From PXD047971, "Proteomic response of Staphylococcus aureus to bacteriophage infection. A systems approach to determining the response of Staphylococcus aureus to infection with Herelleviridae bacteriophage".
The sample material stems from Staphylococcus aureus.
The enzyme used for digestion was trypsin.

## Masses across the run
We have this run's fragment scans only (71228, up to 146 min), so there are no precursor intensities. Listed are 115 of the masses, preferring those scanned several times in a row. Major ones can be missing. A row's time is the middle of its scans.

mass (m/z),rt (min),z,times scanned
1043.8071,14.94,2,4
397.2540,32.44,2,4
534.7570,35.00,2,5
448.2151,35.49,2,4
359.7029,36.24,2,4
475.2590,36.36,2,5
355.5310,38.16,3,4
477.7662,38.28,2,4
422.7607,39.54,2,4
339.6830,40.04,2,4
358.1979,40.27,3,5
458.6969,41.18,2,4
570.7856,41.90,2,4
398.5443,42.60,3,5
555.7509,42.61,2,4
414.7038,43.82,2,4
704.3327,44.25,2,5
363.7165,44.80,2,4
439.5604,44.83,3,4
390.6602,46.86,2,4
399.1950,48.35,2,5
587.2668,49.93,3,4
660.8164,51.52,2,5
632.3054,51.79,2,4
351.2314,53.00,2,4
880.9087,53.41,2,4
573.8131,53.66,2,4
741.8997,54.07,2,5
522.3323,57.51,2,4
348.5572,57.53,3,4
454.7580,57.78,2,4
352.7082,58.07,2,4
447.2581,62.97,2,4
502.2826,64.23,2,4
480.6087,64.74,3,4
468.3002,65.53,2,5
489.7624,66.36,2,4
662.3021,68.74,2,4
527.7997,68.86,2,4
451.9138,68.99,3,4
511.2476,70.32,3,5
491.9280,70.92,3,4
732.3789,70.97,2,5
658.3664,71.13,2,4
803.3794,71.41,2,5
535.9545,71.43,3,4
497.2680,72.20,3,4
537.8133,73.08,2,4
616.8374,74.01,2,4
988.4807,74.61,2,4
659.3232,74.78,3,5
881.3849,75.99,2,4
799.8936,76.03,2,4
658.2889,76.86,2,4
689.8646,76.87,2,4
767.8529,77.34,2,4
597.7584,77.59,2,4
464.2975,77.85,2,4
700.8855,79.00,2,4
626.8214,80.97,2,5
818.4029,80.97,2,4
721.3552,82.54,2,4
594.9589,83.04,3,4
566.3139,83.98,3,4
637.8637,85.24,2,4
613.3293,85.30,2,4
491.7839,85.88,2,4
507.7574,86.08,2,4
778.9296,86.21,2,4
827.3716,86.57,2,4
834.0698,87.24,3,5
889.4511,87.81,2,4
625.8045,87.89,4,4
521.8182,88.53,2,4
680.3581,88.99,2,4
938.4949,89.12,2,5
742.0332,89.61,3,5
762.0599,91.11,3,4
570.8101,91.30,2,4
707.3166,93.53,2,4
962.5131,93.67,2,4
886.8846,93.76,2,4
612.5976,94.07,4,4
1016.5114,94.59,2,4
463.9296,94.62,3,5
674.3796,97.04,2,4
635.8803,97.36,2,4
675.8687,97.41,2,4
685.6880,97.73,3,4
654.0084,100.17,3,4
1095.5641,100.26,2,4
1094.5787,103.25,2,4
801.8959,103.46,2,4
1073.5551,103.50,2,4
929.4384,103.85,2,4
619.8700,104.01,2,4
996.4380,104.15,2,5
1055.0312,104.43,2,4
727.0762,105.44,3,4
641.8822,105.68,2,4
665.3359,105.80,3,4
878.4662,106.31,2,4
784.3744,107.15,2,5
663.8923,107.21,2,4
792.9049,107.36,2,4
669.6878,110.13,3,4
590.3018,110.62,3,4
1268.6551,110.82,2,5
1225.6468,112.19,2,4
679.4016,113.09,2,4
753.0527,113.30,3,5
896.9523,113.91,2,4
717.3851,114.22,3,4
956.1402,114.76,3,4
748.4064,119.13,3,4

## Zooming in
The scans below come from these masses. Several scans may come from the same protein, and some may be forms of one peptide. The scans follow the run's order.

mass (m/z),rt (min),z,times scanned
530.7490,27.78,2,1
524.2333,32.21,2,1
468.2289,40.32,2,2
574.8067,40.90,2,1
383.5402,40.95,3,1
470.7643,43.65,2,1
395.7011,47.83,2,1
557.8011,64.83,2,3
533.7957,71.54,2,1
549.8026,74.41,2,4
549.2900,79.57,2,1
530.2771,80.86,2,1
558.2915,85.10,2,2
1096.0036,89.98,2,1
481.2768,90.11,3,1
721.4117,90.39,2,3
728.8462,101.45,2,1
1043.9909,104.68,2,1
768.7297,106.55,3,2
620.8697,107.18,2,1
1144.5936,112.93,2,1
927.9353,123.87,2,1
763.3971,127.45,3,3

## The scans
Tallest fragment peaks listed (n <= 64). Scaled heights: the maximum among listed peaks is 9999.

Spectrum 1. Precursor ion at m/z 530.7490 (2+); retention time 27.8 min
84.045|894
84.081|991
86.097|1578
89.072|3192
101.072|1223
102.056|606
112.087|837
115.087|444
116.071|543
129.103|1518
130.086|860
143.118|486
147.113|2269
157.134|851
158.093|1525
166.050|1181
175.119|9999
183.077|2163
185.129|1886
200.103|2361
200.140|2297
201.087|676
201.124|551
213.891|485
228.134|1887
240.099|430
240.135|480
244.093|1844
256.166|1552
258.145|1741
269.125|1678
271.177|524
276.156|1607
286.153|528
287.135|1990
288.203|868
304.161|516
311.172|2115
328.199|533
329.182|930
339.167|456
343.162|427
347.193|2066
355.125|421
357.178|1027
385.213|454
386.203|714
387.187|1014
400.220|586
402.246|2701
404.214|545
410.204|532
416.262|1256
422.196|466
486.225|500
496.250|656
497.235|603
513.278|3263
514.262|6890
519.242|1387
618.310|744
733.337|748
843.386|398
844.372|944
Identified fragments: 147.113: y1 +K, 276.156: y2 +E, 404.214: y3 +Q, 519.242: y4 +D, 618.310: y5 +V, 733.337: y6 +D, 200.103: b2 +AQ, 129.103: y1-H2O, 130.086: y1-NH3, 258.145: y2-H2O, 386.203: y3-H2O, 387.187: y3-NH3, 843.386: y7-H2O, 844.372: y7-NH3, 422.196: y7-H2O(2+), 486.225: y8-H2O(2+), 183.077: b2-NH3, 343.162: int(QDV), 84.045: imm(E-H2O), 84.081: imm(K-NH3), 101.072: imm(Q), 102.056: imm(E)
Peptide call: AQQDVDQEK (confidence 0.99)
Protein: Signal recognition particle protein (ffh, A0AA40JKP8)

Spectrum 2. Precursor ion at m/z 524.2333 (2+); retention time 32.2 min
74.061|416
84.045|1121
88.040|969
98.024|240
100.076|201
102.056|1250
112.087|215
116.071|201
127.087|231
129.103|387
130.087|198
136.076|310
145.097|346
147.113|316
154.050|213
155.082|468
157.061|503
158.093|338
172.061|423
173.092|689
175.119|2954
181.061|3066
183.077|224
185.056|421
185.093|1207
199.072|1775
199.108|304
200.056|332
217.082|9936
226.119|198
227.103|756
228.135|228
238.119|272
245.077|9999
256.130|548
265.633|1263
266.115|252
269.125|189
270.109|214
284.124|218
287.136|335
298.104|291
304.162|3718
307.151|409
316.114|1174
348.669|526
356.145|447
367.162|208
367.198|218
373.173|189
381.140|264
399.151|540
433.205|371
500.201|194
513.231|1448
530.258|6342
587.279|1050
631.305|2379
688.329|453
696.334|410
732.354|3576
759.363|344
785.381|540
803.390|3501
Identified fragments: 175.119: y1 +R, 304.162: y2 +E, 433.205: y3 +E, 530.258: y4 +P, 265.633: y4(2+), 631.305: y5 +T, 732.354: y6 +T, 803.390: y7 +A, 245.077: b2 +DE, 316.114: b3 +A, 158.093: y1-NH3, 287.136: y2-NH3, 513.231: y4-NH3, 307.151: y5-H2O(2+), 785.381: y7-H2O, 298.104: b3-H2O, 399.151: b4-H2O, 500.201: b5-H2O, 88.040: a1, 217.082: a2, 145.097: int(AT-CO), 155.082: int(AT-H2O), 173.092: int(AT), 199.108: int(TP), 227.103: int(PE), 356.145: int(PEE), 74.061: imm(T), 84.045: imm(E-H2O), 102.056: imm(E), 112.087: imm(R-NH3)
Peptide call: DEATTPEER (confidence 0.99)
Protein: Purine nucleoside phosphorylase DeoD-type (deoD_2, A0A5S9I4W0)

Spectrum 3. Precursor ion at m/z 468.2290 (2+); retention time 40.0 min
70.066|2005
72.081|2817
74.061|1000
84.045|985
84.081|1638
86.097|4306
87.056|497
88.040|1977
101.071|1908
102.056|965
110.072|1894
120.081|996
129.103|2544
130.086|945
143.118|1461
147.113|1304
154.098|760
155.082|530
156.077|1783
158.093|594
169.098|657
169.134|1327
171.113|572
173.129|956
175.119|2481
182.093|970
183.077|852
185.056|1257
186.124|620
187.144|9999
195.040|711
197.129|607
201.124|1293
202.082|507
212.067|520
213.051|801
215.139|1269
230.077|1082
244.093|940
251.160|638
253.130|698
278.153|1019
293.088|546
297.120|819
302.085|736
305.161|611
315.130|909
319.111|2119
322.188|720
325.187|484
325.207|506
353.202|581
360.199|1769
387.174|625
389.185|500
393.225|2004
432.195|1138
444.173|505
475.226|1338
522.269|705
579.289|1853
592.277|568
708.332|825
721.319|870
Identified fragments: 147.113: y1 +K, 278.153: y2 +M, 592.277: y5 +ANE, 721.319: y6 +E, 215.139: b2 +TL, 129.103: y1-H2O, 130.086: y1-NH3, 389.185: y3-H2O, 197.129: b2-H2O, 74.061: a1, 187.144: a2, 297.120: int(EAN-H2O), 315.130: int(EAN), 444.173: int(EANE), 84.045: imm(E-H2O), 84.081: imm(K-NH3), 86.097: imm(L/I), 87.056: imm(N), 102.056: imm(E)
Peptide call: TLEANEMK (confidence 0.99)
Protein: CDP-glycerol glycerophosphotransferase family protein (G0004_01235, A0A6B5GWD3)

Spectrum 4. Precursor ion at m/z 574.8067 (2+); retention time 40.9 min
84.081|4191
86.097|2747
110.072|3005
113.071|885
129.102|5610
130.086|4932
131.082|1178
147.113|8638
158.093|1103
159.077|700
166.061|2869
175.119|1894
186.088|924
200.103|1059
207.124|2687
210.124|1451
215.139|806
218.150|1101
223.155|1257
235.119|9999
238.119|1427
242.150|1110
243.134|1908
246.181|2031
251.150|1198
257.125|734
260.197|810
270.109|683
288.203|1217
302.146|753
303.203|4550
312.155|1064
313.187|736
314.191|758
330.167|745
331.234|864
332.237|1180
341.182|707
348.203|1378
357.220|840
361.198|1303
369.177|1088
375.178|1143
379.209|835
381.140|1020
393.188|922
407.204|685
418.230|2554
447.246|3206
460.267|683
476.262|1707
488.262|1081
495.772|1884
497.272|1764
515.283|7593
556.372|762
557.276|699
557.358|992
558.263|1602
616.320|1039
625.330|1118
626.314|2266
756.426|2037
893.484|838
Identified fragments: 147.113: y1 +K, 246.181: y2 +V, 303.203: y3 +G, 418.230: y4 +N[Deamidated], 515.283: y5 +P, 756.426: y7 +IQ, 893.484: y8 +H, 447.246: y8(2+), 495.772: y9(2+) +P, 159.077: b2 +GT, 393.188: b4 +PH, 129.102: y1-H2O, 130.086: y1-NH3, 626.314: y6-NH3, 238.119: b3-H2O, 375.178: b4-H2O, 488.262: b5-H2O, 616.320: b6-H2O, 131.082: a2, 207.124: int(PH-CO), 223.155: int(HI-CO), 235.119: int(PH), 242.150: int(IQ), 251.150: int(HI), 270.109: int(PN[Deamidated]G), 348.203: int(PHI), 369.177: int(PN[Deamidated]GV), 379.209: int(HIQ), 476.262: int(PHIQ), 84.081: imm(K-NH3), 86.097: imm(L/I), 110.072: imm(H)
Peptide call: GTPHIQPN[Deamidated]GVK (confidence 0.99)
Protein: Purine nucleoside phosphorylase DeoD-type (deoD_2, A0A5S9I4W0)

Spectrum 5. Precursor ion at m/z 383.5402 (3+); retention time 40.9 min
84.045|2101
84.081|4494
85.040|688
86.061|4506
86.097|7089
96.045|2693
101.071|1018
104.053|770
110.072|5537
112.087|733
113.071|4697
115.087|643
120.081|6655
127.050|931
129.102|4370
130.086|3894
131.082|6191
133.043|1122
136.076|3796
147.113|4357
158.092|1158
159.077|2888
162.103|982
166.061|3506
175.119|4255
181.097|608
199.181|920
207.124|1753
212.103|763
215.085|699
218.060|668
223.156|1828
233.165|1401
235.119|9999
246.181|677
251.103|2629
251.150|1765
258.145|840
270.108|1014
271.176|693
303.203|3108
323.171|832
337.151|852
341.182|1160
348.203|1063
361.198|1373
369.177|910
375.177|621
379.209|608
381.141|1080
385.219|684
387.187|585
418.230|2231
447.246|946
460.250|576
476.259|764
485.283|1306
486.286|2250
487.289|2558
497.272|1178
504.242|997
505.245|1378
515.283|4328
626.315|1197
Same neutral mass as scan 4, in a different charge state and at about the same time. Recurring here: that scan's b2, y1, y2, y3, y4, y5 and y8(2+).
Identified fragments: 147.113: y1 +K, 246.181: y2 +V, 303.203: y3 +G, 418.230: y4 +N[Deamidated], 515.283: y5 +P, 258.145: y5(2+), 447.246: y8(2+) +HIQ, 159.077: b2 +GT, 129.102: y1-H2O, 130.086: y1-NH3, 626.315: y6-NH3, 375.177: b4-H2O, 131.082: a2, 270.108: int(PN[Deamidated]G), 348.203: int(PHI), 369.177: int(PN[Deamidated]GV), 379.209: int(HIQ), 476.259: int(PHIQ), 84.045: imm(Q-NH3), 84.081: imm(K-NH3), 86.097: imm(L/I), 101.071: imm(Q), 110.072: imm(H)
Peptide call: GTPHIQPN[Deamidated]GVK (confidence 0.99)
Protein: Purine nucleoside phosphorylase DeoD-type (deoD_2, A0A5S9I4W0)

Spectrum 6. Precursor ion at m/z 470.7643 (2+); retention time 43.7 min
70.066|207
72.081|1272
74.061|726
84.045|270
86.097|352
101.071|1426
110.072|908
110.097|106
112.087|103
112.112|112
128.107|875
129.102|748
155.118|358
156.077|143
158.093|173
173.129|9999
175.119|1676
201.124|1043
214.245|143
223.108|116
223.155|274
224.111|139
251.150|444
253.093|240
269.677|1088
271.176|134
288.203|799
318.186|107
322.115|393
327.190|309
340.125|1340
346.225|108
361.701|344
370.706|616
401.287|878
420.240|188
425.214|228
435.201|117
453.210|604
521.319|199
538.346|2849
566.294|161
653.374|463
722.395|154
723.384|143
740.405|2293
Identified fragments: 175.119: y1 +R, 288.203: y2 +L, 401.287: y3 +I, 538.346: y4 +H, 269.677: y4(2+), 653.374: y5 +D, 327.190: y5(2+), 740.405: y6 +S, 370.706: y6(2+), 420.240: y7(2+) +V, 201.124: b2 +TV, 158.093: y1-NH3, 271.176: y2-NH3, 521.319: y4-NH3, 318.186: y5-H2O(2+), 722.395: y6-H2O, 723.384: y6-NH3, 361.701: y6-H2O(2+), 74.061: a1, 173.129: a2, 223.155: int(HI-CO), 251.150: int(HI), 253.093: int(DH), 322.115: int(SDH-H2O), 340.125: int(SDH), 453.210: int(SDHI), 72.081: imm(V), 86.097: imm(L/I), 110.072: imm(H), 112.087: imm(R-NH3)
Peptide call: TVSDHILR (confidence 0.99)
Protein: Purine nucleoside phosphorylase DeoD-type (deoD_2, A0A5S9I4W0)

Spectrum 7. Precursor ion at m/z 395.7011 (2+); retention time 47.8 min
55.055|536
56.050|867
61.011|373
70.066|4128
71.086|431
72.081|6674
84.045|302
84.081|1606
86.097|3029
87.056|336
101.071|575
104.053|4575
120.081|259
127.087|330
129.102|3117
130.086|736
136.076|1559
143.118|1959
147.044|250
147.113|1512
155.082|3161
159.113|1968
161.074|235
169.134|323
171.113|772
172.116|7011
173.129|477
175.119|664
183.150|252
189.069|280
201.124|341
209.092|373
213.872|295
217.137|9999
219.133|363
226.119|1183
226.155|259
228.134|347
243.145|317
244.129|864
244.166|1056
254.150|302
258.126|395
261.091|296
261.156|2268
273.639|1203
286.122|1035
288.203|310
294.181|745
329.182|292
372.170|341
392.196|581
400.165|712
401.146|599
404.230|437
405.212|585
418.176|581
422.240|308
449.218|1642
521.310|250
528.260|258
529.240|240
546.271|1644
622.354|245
Identified fragments: 147.113: y1 +K, 261.156: y2 +N, 392.196: y3 +M, 449.218: y4 +G, 546.271: y5 +P, 273.639: y5(2+), 129.102: y1-H2O, 130.086: y1-NH3, 243.145: y2-H2O, 244.129: y2-NH3, 529.240: y5-NH3, 217.137: a2, 127.087: int(PG-CO), 155.082: int(PG), 161.074: int(GM-CO), 189.069: int(GM), 286.122: int(PGM), 400.165: int(PGMN), 70.066: imm(P), 84.081: imm(K-NH3), 86.097: imm(L/I), 87.056: imm(N), 104.053: imm(M)
Peptide call: MIPGMNK (confidence 0.98)
Protein: Signal recognition particle protein (ffh, A0AA40JKP8)

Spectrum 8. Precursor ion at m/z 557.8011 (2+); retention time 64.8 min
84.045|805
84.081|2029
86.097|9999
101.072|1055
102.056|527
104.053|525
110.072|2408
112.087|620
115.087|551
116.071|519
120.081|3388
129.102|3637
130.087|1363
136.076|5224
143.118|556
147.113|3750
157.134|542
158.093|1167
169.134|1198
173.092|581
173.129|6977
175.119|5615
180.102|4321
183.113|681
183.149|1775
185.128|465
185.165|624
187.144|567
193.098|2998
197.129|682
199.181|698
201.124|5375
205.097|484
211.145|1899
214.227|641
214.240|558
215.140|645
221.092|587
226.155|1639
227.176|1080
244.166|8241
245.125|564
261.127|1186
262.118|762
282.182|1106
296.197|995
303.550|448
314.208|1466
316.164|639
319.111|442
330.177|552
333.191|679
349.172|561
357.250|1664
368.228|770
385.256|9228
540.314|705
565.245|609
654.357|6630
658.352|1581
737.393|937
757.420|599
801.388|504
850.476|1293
Identified fragments: 175.119: y1 +R, 385.256: y3 +PL, 654.357: y6 +PGD, 801.388: y7 +M[Oxidation], 201.124: b2 +TV, 314.208: b3 +L, 158.093: y1-NH3, 368.228: y3-NH3, 737.393: y7-CH4SO, 850.476: y8-CH4SO, 183.113: b2-H2O, 296.197: b3-H2O, 173.129: a2, 183.149: int(PL-CO), 211.145: int(PL), 261.127: int(LM[Oxidation]), 86.097: imm(L/I), 104.053: imm(M), 112.087: imm(R-NH3)
Peptide call: TVLM[Oxidation]PGDPLR (confidence 0.99)
Protein: Purine nucleoside phosphorylase DeoD-type (deoD_2, A0A5S9I4W0)

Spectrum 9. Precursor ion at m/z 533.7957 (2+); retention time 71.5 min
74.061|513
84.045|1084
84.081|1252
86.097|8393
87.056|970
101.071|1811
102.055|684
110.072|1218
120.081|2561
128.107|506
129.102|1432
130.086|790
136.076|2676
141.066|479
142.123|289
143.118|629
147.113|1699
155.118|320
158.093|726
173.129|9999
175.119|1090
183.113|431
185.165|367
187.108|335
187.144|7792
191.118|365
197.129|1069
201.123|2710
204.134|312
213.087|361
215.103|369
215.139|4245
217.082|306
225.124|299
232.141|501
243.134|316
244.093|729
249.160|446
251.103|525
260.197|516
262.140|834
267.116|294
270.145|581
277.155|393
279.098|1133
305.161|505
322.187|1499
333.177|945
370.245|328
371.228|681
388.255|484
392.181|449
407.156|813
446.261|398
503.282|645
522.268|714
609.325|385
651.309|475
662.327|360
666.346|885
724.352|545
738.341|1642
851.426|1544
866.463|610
Identified fragments: 147.113: y1 +K, 260.197: y2 +L, 388.255: y3 +Q, 503.282: y4 +D, 666.346: y5 +Y, 866.463: y7 +SL, 201.123: b2 +SL, 129.102: y1-H2O, 130.086: y1-NH3, 370.245: y3-H2O, 371.228: y3-NH3, 183.113: b2-H2O, 270.145: b3-H2O, 173.129: a2, 392.181: int(LYD), 407.156: int(YDQ), 84.045: imm(Q-NH3), 84.081: imm(K-NH3), 86.097: imm(L/I), 101.071: imm(Q), 136.076: imm(Y)
Peptide call: SLSLYDQLK (confidence 0.90)
Protein: Cytosolic protein (ACR79_09755, W8TQF2)
Probably mixed in: TLLSEAEFR [z=2] - 175.119: y1, 215.139: b2, 322.187: y2, 522.268: y4, 651.309: y5, 738.341: y6, 851.426: y7

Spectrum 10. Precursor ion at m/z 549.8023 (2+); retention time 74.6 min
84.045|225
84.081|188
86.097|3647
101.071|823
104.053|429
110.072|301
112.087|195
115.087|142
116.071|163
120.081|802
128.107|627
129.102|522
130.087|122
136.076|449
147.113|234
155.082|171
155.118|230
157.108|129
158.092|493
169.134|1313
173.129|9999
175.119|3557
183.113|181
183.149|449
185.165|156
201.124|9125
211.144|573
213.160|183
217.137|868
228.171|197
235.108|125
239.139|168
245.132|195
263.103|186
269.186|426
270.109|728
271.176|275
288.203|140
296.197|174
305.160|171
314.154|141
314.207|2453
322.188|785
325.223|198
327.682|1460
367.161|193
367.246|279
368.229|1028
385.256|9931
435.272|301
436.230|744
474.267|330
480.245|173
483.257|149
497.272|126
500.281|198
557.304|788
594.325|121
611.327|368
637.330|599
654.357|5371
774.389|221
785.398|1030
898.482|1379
Against scan 8, this peptide measures about 16.00 Da lighter. Recurring here: that scan's b2, b3, y1, y3 and y6. Moved by the same mass: scan 8's y7 to 785.398.
Identified fragments: 175.119: y1 +R, 288.203: y2 +L, 385.256: y3 +P, 500.281: y4 +D, 557.304: y5 +G, 654.357: y6 +P, 327.682: y6(2+), 785.398: y7 +M, 898.482: y8 +L, 201.124: b2 +TV, 314.207: b3 +L, 157.108: y1-H2O, 158.092: y1-NH3, 271.176: y2-NH3, 367.246: y3-H2O, 368.229: y3-NH3, 483.257: y4-NH3, 637.330: y6-NH3, 183.113: b2-H2O, 296.197: b3-H2O, 173.129: a2, 155.082: int(PG), 183.149: int(PL-CO), 185.165: int(VL-CO), 211.144: int(PL), 213.160: int(VL), 217.137: int(LM-CO), 245.132: int(LM), 270.109: int(PGD), 367.161: int(PGDP), 480.245: int(PGDPL), 86.097: imm(L/I), 104.053: imm(M), 112.087: imm(R-NH3)
Peptide call: TVLMPGDPLR (confidence 0.99)
Protein: Purine nucleoside phosphorylase DeoD-type (deoD_2, A0A5S9I4W0)

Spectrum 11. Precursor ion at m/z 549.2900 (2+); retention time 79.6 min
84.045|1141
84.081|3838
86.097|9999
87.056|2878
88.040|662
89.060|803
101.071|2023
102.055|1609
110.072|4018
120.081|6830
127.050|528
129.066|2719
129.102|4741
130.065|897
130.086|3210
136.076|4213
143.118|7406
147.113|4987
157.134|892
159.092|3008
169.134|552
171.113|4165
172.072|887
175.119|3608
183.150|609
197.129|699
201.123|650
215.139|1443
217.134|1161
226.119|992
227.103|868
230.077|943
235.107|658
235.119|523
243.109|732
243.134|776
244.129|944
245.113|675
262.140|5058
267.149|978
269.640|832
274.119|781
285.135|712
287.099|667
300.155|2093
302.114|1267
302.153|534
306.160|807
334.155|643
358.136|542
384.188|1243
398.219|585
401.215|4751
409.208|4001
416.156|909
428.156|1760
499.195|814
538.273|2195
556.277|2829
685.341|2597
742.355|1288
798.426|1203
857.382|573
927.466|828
Identified fragments: 175.119: y1 +R, 401.215: y3 +PE, 538.273: y4 +H, 269.640: y4(2+), 685.341: y5 +F, 798.426: y6 +L, 927.466: y7 +E, 171.113: b2 +GL, 300.155: b3 +E, 384.188: y3-NH3, 143.118: a2, 215.139: int(LE-CO), 227.103: int(PE), 235.119: int(HP), 243.134: int(LE), 285.135: int(FH), 398.219: int(LFH), 84.045: imm(E-H2O), 86.097: imm(L/I), 102.055: imm(E), 110.072: imm(H), 120.081: imm(F)
Peptide call: GLELFHPER (confidence 0.99)
Protein: Signal recognition particle protein (ffh, A0AA40JKP8)

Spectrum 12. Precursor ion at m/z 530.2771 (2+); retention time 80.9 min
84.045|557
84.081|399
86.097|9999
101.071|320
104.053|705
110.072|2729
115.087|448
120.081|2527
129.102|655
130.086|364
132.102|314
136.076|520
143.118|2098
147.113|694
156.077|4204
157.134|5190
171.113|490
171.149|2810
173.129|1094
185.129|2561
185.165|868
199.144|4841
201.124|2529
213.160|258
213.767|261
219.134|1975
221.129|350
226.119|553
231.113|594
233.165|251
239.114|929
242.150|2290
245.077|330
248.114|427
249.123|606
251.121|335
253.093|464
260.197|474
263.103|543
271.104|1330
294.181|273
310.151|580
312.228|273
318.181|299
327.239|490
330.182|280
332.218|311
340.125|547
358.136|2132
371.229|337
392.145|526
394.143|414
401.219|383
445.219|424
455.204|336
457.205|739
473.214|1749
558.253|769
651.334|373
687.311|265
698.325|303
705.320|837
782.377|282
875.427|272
Identified fragments: 156.077: y1 +H, 271.104: y2 +D, 358.136: y3 +S, 457.205: y4 +V, 558.253: y5 +T, 705.320: y6 +F, 875.427: y8 +GI, 185.129: b2 +AL, 242.150: b3 +G, 253.093: y2-H2O, 340.125: y3-H2O, 687.311: y6-H2O, 157.134: a2, 143.118: int(LG-CO), 171.113: int(LG), 173.129: int(TV-CO), 201.124: int(TV), 221.129: int(FT-CO), 231.113: int(FT-H2O), 249.123: int(FT), 318.181: int(GIF), 86.097: imm(L/I), 110.072: imm(H), 120.081: imm(F)
Peptide call: ALGIFTVSDH (confidence 0.99)
Protein: Purine nucleoside phosphorylase DeoD-type (deoD_2, A0A5S9I4W0)

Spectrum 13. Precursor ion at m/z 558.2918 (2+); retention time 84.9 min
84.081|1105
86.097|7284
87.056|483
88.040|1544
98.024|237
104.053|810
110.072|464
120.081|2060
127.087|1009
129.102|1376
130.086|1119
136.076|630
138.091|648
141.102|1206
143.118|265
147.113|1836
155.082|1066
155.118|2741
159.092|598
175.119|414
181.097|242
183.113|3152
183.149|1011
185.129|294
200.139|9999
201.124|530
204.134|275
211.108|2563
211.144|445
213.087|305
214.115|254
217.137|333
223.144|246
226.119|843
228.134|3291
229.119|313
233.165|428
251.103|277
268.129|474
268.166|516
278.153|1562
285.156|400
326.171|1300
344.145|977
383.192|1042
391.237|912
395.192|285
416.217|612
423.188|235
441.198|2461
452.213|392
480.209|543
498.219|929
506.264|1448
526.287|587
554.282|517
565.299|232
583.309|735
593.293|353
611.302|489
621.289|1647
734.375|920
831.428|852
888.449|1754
Identified fragments: 147.113: y1 +K, 278.153: y2 +M, 391.237: y3 +I, 506.264: y4 +D, 621.289: y5 +D, 734.375: y6 +L, 831.428: y7 +P, 416.217: y7(2+), 888.449: y8 +G, 228.134: b2 +NL, 285.156: b3 +G, 129.102: y1-H2O, 130.086: y1-NH3, 211.108: b2-NH3, 268.129: b3-NH3, 593.293: b6-NH3, 87.056: a1, 200.139: a2, 127.087: int(GP-CO), 155.082: int(GP), 183.149: int(PL-CO), 201.124: int(LD-CO), 211.144: int(PL), 229.119: int(LD), 268.166: int(LGP), 326.171: int(PLD), 344.145: int(LDD), 383.192: int(GPLD), 441.198: int(PLDD), 554.282: int(PLDDI), 84.081: imm(K-NH3), 86.097: imm(L/I), 88.040: imm(D), 104.053: imm(M)
Peptide call: NLGPLDDIMK (confidence 0.99)
Protein: Signal recognition particle protein (ffh, A0AA40JKP8)

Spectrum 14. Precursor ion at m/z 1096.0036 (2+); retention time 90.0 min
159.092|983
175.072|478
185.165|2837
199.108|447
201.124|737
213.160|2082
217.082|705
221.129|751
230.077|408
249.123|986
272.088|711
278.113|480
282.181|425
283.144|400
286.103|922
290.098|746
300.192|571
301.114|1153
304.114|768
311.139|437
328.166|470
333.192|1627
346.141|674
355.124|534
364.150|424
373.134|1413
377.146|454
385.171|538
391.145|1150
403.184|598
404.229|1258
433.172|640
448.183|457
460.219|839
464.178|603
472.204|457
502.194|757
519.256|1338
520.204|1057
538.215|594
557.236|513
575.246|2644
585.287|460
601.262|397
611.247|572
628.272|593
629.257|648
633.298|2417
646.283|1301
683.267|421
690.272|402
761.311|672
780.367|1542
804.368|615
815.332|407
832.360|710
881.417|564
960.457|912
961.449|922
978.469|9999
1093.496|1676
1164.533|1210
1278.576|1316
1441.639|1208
Identified fragments: 333.192: y2 +WK, 404.229: y3 +A, 519.256: y4 +D, 633.298: y5 +N, 780.367: y6 +F, 881.417: y7 +T, 978.469: y8 +P, 1093.496: y9 +D, 1164.533: y10 +A, 1278.576: y11 +N, 1441.639: y12 +Y, 213.160: b2 +VL, 300.192: b3 +S, 960.457: y8-H2O, 961.449: y8-NH3, 282.181: b3-H2O, 585.287: b6-H2O, 185.165: a2, 175.072: int(SS), 199.108: int(PT), 201.124: int(LS), 217.082: int(DT), 221.129: int(TF-CO), 230.077: int(ND), 249.123: int(TF), 272.088: int(SSD-H2O), 278.113: int(YN), 283.144: int(FY-CO), 286.103: int(SDT-H2O), 290.098: int(SSD), 301.114: int(NAD), 304.114: int(SDT), 311.139: int(FY), 346.141: int(DTF-H2O), 364.150: int(DTF), 377.146: int(FND), 385.171: int(ADPT), 391.145: int(SSDT), 403.184: int(LSSD), 448.183: int(FNDA), 460.219: int(PTFN), 464.178: int(YNAD), 575.246: int(PTFND), 646.283: int(PTFNDA), 159.092: imm(W)
Peptide call: VLSSDTFYNADPTFNDAWK (confidence 0.99)
Protein: Purine nucleoside phosphorylase DeoD-type (deoD_2, A0A5S9I4W0)

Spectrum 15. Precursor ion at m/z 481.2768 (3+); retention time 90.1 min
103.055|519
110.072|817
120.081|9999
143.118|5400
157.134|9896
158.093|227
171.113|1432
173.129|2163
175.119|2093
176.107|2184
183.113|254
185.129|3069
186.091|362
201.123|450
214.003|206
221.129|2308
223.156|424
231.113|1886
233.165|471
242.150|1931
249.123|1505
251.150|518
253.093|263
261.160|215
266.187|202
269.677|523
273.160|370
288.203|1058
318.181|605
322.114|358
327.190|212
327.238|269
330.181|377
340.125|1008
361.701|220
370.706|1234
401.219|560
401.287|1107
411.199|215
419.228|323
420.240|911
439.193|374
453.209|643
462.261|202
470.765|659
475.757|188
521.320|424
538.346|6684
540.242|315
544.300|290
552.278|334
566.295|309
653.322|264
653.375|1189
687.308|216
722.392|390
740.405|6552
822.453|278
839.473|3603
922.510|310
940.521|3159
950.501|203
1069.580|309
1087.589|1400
Against scan 12, the neutral mass is about 382.27 Da heavier. Recurring here: scan 12's b2 and b3. Shifted by that mass: scan 12's y1 to 538.346 (y4 here), y2 to 653.375 (y5 here), y3 to 740.405 (y6 here), y4 to 839.473 (y7 here), y5 to 940.521 (y8 here).
Identified fragments: 175.119: y1 +R, 288.203: y2 +L, 401.287: y3 +I, 538.346: y4 +H, 269.677: y4(2+), 653.375: y5 +D, 327.190: y5(2+), 740.405: y6 +S, 370.706: y6(2+), 839.473: y7 +V, 420.240: y7(2+), 940.521: y8 +T, 470.765: y8(2+), 1087.589: y9 +F, 544.300: y9(2+), 185.129: b2 +AL, 242.150: b3 +G, 158.093: y1-NH3, 521.320: y4-NH3, 318.181: y5-H2O(2+), 722.392: y6-H2O, 361.701: y6-H2O(2+), 822.453: y7-NH3, 922.510: y8-H2O, 1069.580: y9-H2O, 157.134: a2, 143.118: int(LG-CO), 171.113: int(LG), 173.129: int(TV-CO), 183.113: int(TV-H2O), 201.123: int(TV), 221.129: int(FT-CO), 223.156: int(HI-CO), 231.113: int(FT-H2O), 233.165: int(IF-CO), 249.123: int(FT), 251.150: int(HI), 253.093: int(DH), 261.160: int(IF), 322.114: int(SDH-H2O), 340.125: int(SDH), 419.228: int(GIFT), 439.193: int(VSDH), 453.209: int(SDHI), 110.072: imm(H), 120.081: imm(F)
Peptide call: ALGIFTVSDHILR (confidence 0.99)
Protein: Purine nucleoside phosphorylase DeoD-type (deoD_2, A0A5S9I4W0)

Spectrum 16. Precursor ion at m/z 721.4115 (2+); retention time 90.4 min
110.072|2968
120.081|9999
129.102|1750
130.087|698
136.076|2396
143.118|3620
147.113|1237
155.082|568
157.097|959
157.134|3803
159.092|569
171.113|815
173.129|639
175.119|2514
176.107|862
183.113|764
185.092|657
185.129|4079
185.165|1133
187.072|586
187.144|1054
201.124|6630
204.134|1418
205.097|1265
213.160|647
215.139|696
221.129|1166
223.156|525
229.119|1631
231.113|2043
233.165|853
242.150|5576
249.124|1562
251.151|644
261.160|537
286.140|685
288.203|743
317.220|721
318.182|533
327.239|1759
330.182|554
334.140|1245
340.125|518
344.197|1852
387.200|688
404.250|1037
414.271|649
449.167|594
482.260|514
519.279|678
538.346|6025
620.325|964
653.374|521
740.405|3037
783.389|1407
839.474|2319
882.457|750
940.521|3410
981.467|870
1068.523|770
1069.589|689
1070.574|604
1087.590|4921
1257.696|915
The same neutral mass as scan 15, in a different charge state and at about the same time. Recurring here: scan 15's y1, y2, y4, y5, y6, y7, y8 and y9.
Identified fragments: 175.119: y1 +R, 288.203: y2 +L, 538.346: y4 +HI, 653.374: y5 +D, 740.405: y6 +S, 839.474: y7 +V, 940.521: y8 +T, 1087.590: y9 +F, 1257.696: y11 +GI, 185.129: b2 +AL, 242.150: b3 +G, 1069.589: y9-H2O, 157.134: a2, 143.118: int(LG-CO), 171.113: int(LG), 173.129: int(TV-CO), 183.113: int(TV-H2O), 201.124: int(TV), 221.129: int(FT-CO), 223.156: int(HI-CO), 231.113: int(FT-H2O), 233.165: int(IF-CO), 249.124: int(FT), 251.151: int(HI), 261.160: int(IF), 318.182: int(GIF), 340.125: int(SDH), 110.072: imm(H), 120.081: imm(F)
Peptide call: ALGIFTVSDHILR (confidence 0.99)
Protein: Purine nucleoside phosphorylase DeoD-type (deoD_2, A0A5S9I4W0)
Probably mixed in: DIFGEVYTDSIGK [z=2] - 147.113: y1, 204.134: y2, 229.119: b2, 317.220: y3, 404.250: y4, 519.279: y5, 620.325: y6, 783.389: y7, 882.457: y8, 1068.523: y10

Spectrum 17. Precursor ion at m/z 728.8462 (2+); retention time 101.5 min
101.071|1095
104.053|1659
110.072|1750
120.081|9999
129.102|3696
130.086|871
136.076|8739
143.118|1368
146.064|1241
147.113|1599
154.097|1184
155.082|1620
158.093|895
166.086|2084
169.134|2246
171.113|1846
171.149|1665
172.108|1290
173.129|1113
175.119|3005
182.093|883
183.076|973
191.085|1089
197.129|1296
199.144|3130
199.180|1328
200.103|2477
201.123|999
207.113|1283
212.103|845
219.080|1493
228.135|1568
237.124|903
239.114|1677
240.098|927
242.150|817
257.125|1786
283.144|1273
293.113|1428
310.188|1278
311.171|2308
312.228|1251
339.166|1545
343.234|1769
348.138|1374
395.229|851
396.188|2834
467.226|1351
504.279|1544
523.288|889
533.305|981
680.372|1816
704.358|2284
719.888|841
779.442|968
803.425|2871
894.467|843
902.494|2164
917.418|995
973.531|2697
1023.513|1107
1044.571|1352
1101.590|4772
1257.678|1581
Identified fragments: 147.113: y1 +K, 395.229: y3 +TF, 523.288: y4 +Q, 219.080: b2 +MS, 129.102: y1-H2O, 130.086: y1-NH3, 348.138: b3-H2O, 191.085: a2, 101.071: imm(Q), 104.053: imm(M), 120.081: imm(F), 136.076: imm(Y)
Peptide call: MSFYEYIQTFK (confidence 0.90)
Protein: Cytosolic protein (ACR79_09755, W8TQF2)
Probably mixed in: QAGVGAAVVAELSER [z=2] - 175.119: y1, 200.103: b2, 257.125: b3, 504.279: y4, 704.358: y6, 803.425: y7, 902.494: y8, 973.531: y9, 1044.571: y10, 1101.590: y11, 1257.678: y13

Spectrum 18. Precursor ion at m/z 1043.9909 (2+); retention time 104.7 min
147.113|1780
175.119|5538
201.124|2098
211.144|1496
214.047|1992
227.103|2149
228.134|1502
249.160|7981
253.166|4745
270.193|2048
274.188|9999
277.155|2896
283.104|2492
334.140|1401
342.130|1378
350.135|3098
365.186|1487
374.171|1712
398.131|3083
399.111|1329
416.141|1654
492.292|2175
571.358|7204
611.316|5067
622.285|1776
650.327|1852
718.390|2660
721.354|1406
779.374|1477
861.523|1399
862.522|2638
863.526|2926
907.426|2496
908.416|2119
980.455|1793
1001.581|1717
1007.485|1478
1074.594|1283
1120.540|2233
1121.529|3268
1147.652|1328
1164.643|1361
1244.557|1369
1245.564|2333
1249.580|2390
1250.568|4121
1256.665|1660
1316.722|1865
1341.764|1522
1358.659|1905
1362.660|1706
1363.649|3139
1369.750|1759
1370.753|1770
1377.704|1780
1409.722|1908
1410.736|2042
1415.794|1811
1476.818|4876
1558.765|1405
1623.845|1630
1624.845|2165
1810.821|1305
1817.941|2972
Identified fragments: 175.119: y1 +R, 274.188: y2 +V, 650.327: y5 +FND, 779.374: y6 +Q[Deamidated], 908.416: y7 +E, 1007.485: y8 +V, 1121.529: y9 +N, 1250.568: y10 +E, 1363.649: y11 +L, 1810.821: y15, 277.155: b2 +YI, 249.160: a2
Peptide call: YIADNFLENVEQ[Deamidated]FNDVR (confidence 0.95)
Protein: Purine nucleoside phosphorylase DeoD-type (deoD_2, A0A5S9I4W0)

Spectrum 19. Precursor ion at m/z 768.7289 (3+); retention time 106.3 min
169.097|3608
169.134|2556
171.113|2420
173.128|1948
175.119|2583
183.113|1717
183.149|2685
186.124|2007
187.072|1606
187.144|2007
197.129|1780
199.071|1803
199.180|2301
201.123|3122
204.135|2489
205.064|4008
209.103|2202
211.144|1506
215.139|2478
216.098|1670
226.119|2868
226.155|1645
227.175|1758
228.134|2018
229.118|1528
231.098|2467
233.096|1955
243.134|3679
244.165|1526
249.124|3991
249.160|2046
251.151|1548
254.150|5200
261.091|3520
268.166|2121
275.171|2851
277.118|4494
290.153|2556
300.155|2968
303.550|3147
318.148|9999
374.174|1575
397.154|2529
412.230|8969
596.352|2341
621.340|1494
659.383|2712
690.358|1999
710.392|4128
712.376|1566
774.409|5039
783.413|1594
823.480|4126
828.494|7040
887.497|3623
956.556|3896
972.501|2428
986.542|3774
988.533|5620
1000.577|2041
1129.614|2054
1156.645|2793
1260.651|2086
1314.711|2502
Identified fragments: 204.135: y2 +GK, 275.171: y3 +A, 412.230: y4 +H, 596.352: y6 +AI, 710.392: y7 +N, 823.480: y8 +L, 986.542: y9 +Y, 1156.645: y11 +GL, 1314.711: y13 +SA, 205.064: b2 +M[Oxidation]G, 318.148: b3 +I, 186.124: y2-H2O, 254.150: b3-CH4SO, 712.376: b7-H2O, 290.153: a3, 216.098: int(SAG), 300.155: int(GIE), 374.174: int(IEM)
Peptide call: M[Oxidation]GILGIEMESAGLYLNAIHAGK (confidence 0.99)
Protein: Purine nucleoside phosphorylase DeoD-type (deoD_2, A0A5S9I4W0)

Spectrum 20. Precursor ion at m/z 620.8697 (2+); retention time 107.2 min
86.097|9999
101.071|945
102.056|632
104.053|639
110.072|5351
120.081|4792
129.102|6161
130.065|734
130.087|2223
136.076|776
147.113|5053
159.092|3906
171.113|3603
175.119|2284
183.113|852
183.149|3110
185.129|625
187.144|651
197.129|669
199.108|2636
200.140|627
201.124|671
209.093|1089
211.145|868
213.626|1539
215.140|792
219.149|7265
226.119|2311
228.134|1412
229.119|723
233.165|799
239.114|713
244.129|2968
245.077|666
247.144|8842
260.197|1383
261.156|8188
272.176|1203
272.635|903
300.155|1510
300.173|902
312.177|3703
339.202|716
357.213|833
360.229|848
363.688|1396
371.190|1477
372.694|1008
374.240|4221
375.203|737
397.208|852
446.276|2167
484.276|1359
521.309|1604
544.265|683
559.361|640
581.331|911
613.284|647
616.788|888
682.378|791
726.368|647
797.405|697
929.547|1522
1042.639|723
Identified fragments: 147.113: y1 +K, 260.197: y2 +I, 446.276: y3 +W, 559.361: y4 +I, 929.547: y8, 1042.639: y9 +L, 199.108: b2 +TP, 682.378: b7, 129.102: y1-H2O, 130.087: y1-NH3, 171.113: a2, 300.155: int(LGE), 397.208: int(PLGE), 581.331: int(PLGELA), 86.097: imm(L/I), 102.056: imm(E), 159.092: imm(W)
Peptide call: TPLGELAIWIK (confidence 0.99)
Protein: Cytosolic protein (ACR79_09755, W8TQF2)
Probably mixed in: HTAPHVTLMDEIDVQALWDHR [z=4] - 175.119: y1, 239.114: b2, 312.177: y2, 544.265: b5, 613.284: y4, 726.368: y5, 797.405: y6

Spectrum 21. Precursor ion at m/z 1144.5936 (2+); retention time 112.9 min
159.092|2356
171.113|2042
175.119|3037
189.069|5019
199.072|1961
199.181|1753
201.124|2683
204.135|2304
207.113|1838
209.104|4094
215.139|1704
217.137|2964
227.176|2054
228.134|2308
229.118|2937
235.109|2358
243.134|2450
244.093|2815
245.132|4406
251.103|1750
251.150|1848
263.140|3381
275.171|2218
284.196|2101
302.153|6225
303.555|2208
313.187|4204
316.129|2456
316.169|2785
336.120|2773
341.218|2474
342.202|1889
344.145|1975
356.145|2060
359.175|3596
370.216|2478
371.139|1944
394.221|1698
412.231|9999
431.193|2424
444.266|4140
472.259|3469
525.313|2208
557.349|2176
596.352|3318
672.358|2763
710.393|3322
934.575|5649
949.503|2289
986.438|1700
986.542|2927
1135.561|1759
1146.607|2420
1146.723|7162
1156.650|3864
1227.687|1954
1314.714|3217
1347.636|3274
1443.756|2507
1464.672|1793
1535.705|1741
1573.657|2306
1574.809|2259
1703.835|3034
Relative to scan 19, this peptide measures about 15.99 Da lighter. Shared peaks include that scan's y2, y3, y4, y6, y7, y9, y11 and y13. Shifted by that mass: that scan's b2 to 189.069, b3 to 302.153.
Identified fragments: 204.135: y2 +GK, 275.171: y3 +A, 412.231: y4 +H, 525.313: y5 +I, 596.352: y6 +A, 710.393: y7 +N, 986.542: y9 +YL, 1156.650: y11 +GL, 1227.687: y12 +A, 1314.714: y13 +S, 1443.756: y14 +E, 1574.809: y15 +M, 1703.835: y16 +E, 189.069: b2 +MG, 302.153: b3 +I, 472.259: b5 +LG, 394.221: y4-H2O, 444.266: a5, 284.196: int(GIL), 341.218: int(GILG), 431.193: int(GIEM)
Peptide call: MGILGIEMESAGLYLNAIHAGK (confidence 0.98)
Protein: Purine nucleoside phosphorylase DeoD-type (deoD_2, A0A5S9I4W0)

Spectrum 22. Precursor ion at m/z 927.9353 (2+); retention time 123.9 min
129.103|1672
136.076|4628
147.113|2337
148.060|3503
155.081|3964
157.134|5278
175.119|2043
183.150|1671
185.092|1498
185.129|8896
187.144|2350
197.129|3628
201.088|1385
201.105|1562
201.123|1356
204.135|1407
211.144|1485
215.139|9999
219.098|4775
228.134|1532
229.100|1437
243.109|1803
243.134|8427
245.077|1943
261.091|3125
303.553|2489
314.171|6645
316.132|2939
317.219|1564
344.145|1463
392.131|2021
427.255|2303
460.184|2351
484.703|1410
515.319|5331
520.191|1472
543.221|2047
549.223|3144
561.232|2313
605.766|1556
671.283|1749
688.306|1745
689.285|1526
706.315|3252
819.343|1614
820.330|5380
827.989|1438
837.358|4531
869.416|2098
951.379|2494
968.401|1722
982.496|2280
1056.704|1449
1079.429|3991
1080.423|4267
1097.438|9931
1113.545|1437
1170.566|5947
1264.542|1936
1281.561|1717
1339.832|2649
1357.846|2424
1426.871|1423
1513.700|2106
Identified fragments: 148.060: y1 +E, 219.098: y2 +A, 243.109: b2 +QN, 706.315: b6, 837.358: b7 +M, 968.401: b8 +M, 1097.438: b9 +E, 1281.561: b11 +IA, 201.088: y2-H2O, 314.171: y3-H2O, 460.184: b4-NH3, 561.232: b5-NH3, 688.306: b6-H2O, 689.285: b6-NH3, 819.343: b7-H2O, 820.330: b7-NH3, 951.379: b8-NH3, 1079.429: b9-H2O, 1080.423: b9-NH3, 1264.542: b11-NH3, 392.131: int(MME), 427.255: int(EIAL), 520.191: int(QMME)
Peptide call: QNSFTQMMEIALEIAE (confidence 0.99)
Protein: Purine nucleoside phosphorylase DeoD-type (deoD_2, A0A5S9I4W0)

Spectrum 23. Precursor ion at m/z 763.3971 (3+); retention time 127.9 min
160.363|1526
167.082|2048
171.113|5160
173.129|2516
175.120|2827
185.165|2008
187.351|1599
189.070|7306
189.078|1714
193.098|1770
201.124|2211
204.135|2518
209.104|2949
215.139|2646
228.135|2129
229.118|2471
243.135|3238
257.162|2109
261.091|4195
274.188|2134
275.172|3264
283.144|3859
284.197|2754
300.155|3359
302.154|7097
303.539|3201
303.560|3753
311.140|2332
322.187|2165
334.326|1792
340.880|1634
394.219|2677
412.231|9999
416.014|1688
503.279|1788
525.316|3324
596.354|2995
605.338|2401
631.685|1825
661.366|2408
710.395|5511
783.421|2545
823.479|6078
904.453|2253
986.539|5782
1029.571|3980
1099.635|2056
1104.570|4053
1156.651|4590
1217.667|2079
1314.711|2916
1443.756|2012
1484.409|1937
The same neutral mass as scan 21, in a different charge state, but 15 min later. Recurring here: scan 21's y4, y5, y6, y7, y9, y11, y13 and y14.
Identified fragments: 204.135: y2 +GK, 275.172: y3 +A, 412.231: y4 +H, 525.316: y5 +I, 596.354: y6 +A, 710.395: y7 +N, 823.479: y8 +L, 986.539: y9 +Y, 1099.635: y10 +L, 1156.651: y11 +G, 1314.711: y13 +SA, 1443.756: y14 +E, 189.070: b2 +MG, 302.154: b3 +I, 257.162: y3-H2O, 394.219: y4-H2O, 284.197: int(GIL), 300.155: int(GIE), 322.187: int(AIH)
Peptide call: MGILGIEMESAGLYLNAIHAGK (confidence 0.99)
Protein: Purine nucleoside phosphorylase DeoD-type (deoD_2, A0A5S9I4W0)

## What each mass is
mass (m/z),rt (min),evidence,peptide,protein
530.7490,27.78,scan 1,AQQDVDQEK,ffh
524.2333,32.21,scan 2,DEATTPEER,Purine nucleoside phosphorylase DeoD-type (A0A5S9I4W0)
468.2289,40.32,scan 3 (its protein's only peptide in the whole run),TLEANEMK,CDP-glycerol glycerophosphotransferase family protein (A0A6B5GWD3) (rests on one peptide)
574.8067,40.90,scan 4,GTPHIQPN[Deamidated]GVK,Purine nucleoside phosphorylase DeoD-type (A0A5S9I4W0)
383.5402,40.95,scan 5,GTPHIQPN[Deamidated]GVK,Purine nucleoside phosphorylase DeoD-type (A0A5S9I4W0)
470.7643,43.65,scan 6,TVSDHILR,Purine nucleoside phosphorylase DeoD-type (A0A5S9I4W0)
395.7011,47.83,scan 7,MIPGMNK,ffh
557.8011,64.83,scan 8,TVLM[Oxidation]PGDPLR,Purine nucleoside phosphorylase DeoD-type (A0A5S9I4W0)
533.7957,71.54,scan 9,SLSLYDQLK,Cytosolic protein (W8TQF2)
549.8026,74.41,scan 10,TVLMPGDPLR,Purine nucleoside phosphorylase DeoD-type (A0A5S9I4W0)
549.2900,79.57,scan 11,GLELFHPER,ffh
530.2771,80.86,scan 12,ALGIFTVSDH,Purine nucleoside phosphorylase DeoD-type (A0A5S9I4W0)
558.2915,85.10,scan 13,NLGPLDDIMK,ffh
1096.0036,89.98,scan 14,VLSSDTFYNADPTFNDAWK,Purine nucleoside phosphorylase DeoD-type (A0A5S9I4W0)
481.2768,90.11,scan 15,ALGIFTVSDHILR,Purine nucleoside phosphorylase DeoD-type (A0A5S9I4W0)
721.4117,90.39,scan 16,ALGIFTVSDHILR,Purine nucleoside phosphorylase DeoD-type (A0A5S9I4W0)
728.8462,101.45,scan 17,MSFYEYIQTFK,Cytosolic protein (W8TQF2)
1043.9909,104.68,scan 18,YIADNFLENVEQ[Deamidated]FNDVR,Purine nucleoside phosphorylase DeoD-type (A0A5S9I4W0)
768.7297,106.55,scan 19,M[Oxidation]GILGIEMESAGLYLNAIHAGK,Purine nucleoside phosphorylase DeoD-type (A0A5S9I4W0)
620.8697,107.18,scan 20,TPLGELAIWIK,Cytosolic protein (W8TQF2)
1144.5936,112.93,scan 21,MGILGIEMESAGLYLNAIHAGK,Purine nucleoside phosphorylase DeoD-type (A0A5S9I4W0)
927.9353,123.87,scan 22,QNSFTQMMEIALEIAE,Purine nucleoside phosphorylase DeoD-type (A0A5S9I4W0)
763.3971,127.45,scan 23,MGILGIEMESAGLYLNAIHAGK,Purine nucleoside phosphorylase DeoD-type (A0A5S9I4W0)

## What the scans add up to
- Scans 1, 7, 11 and 13: 4 peptides of Signal recognition particle protein (ffh, A0AA40JKP8). These scans cover residues 282-290, 308-316 and 343-359 of its 455 residues.
- Scans 2, 4, 5, 6, 8, 10, 12, 14, 15, 16, 18, 19, 21, 22 and 23: 10 peptides of Purine nucleoside phosphorylase DeoD-type (deoD_2, A0A5S9I4W0). These scans cover residues 4-14, 18-27, 30-46, 156-174, 176-197 and 199-236 of its 236 residues.
- Scans 9, 17 and 20: 3 peptides of Cytosolic protein (ACR79_09755, W8TQF2). These scans cover residues 1-11, 15-25 and 61-69 of its 70 residues.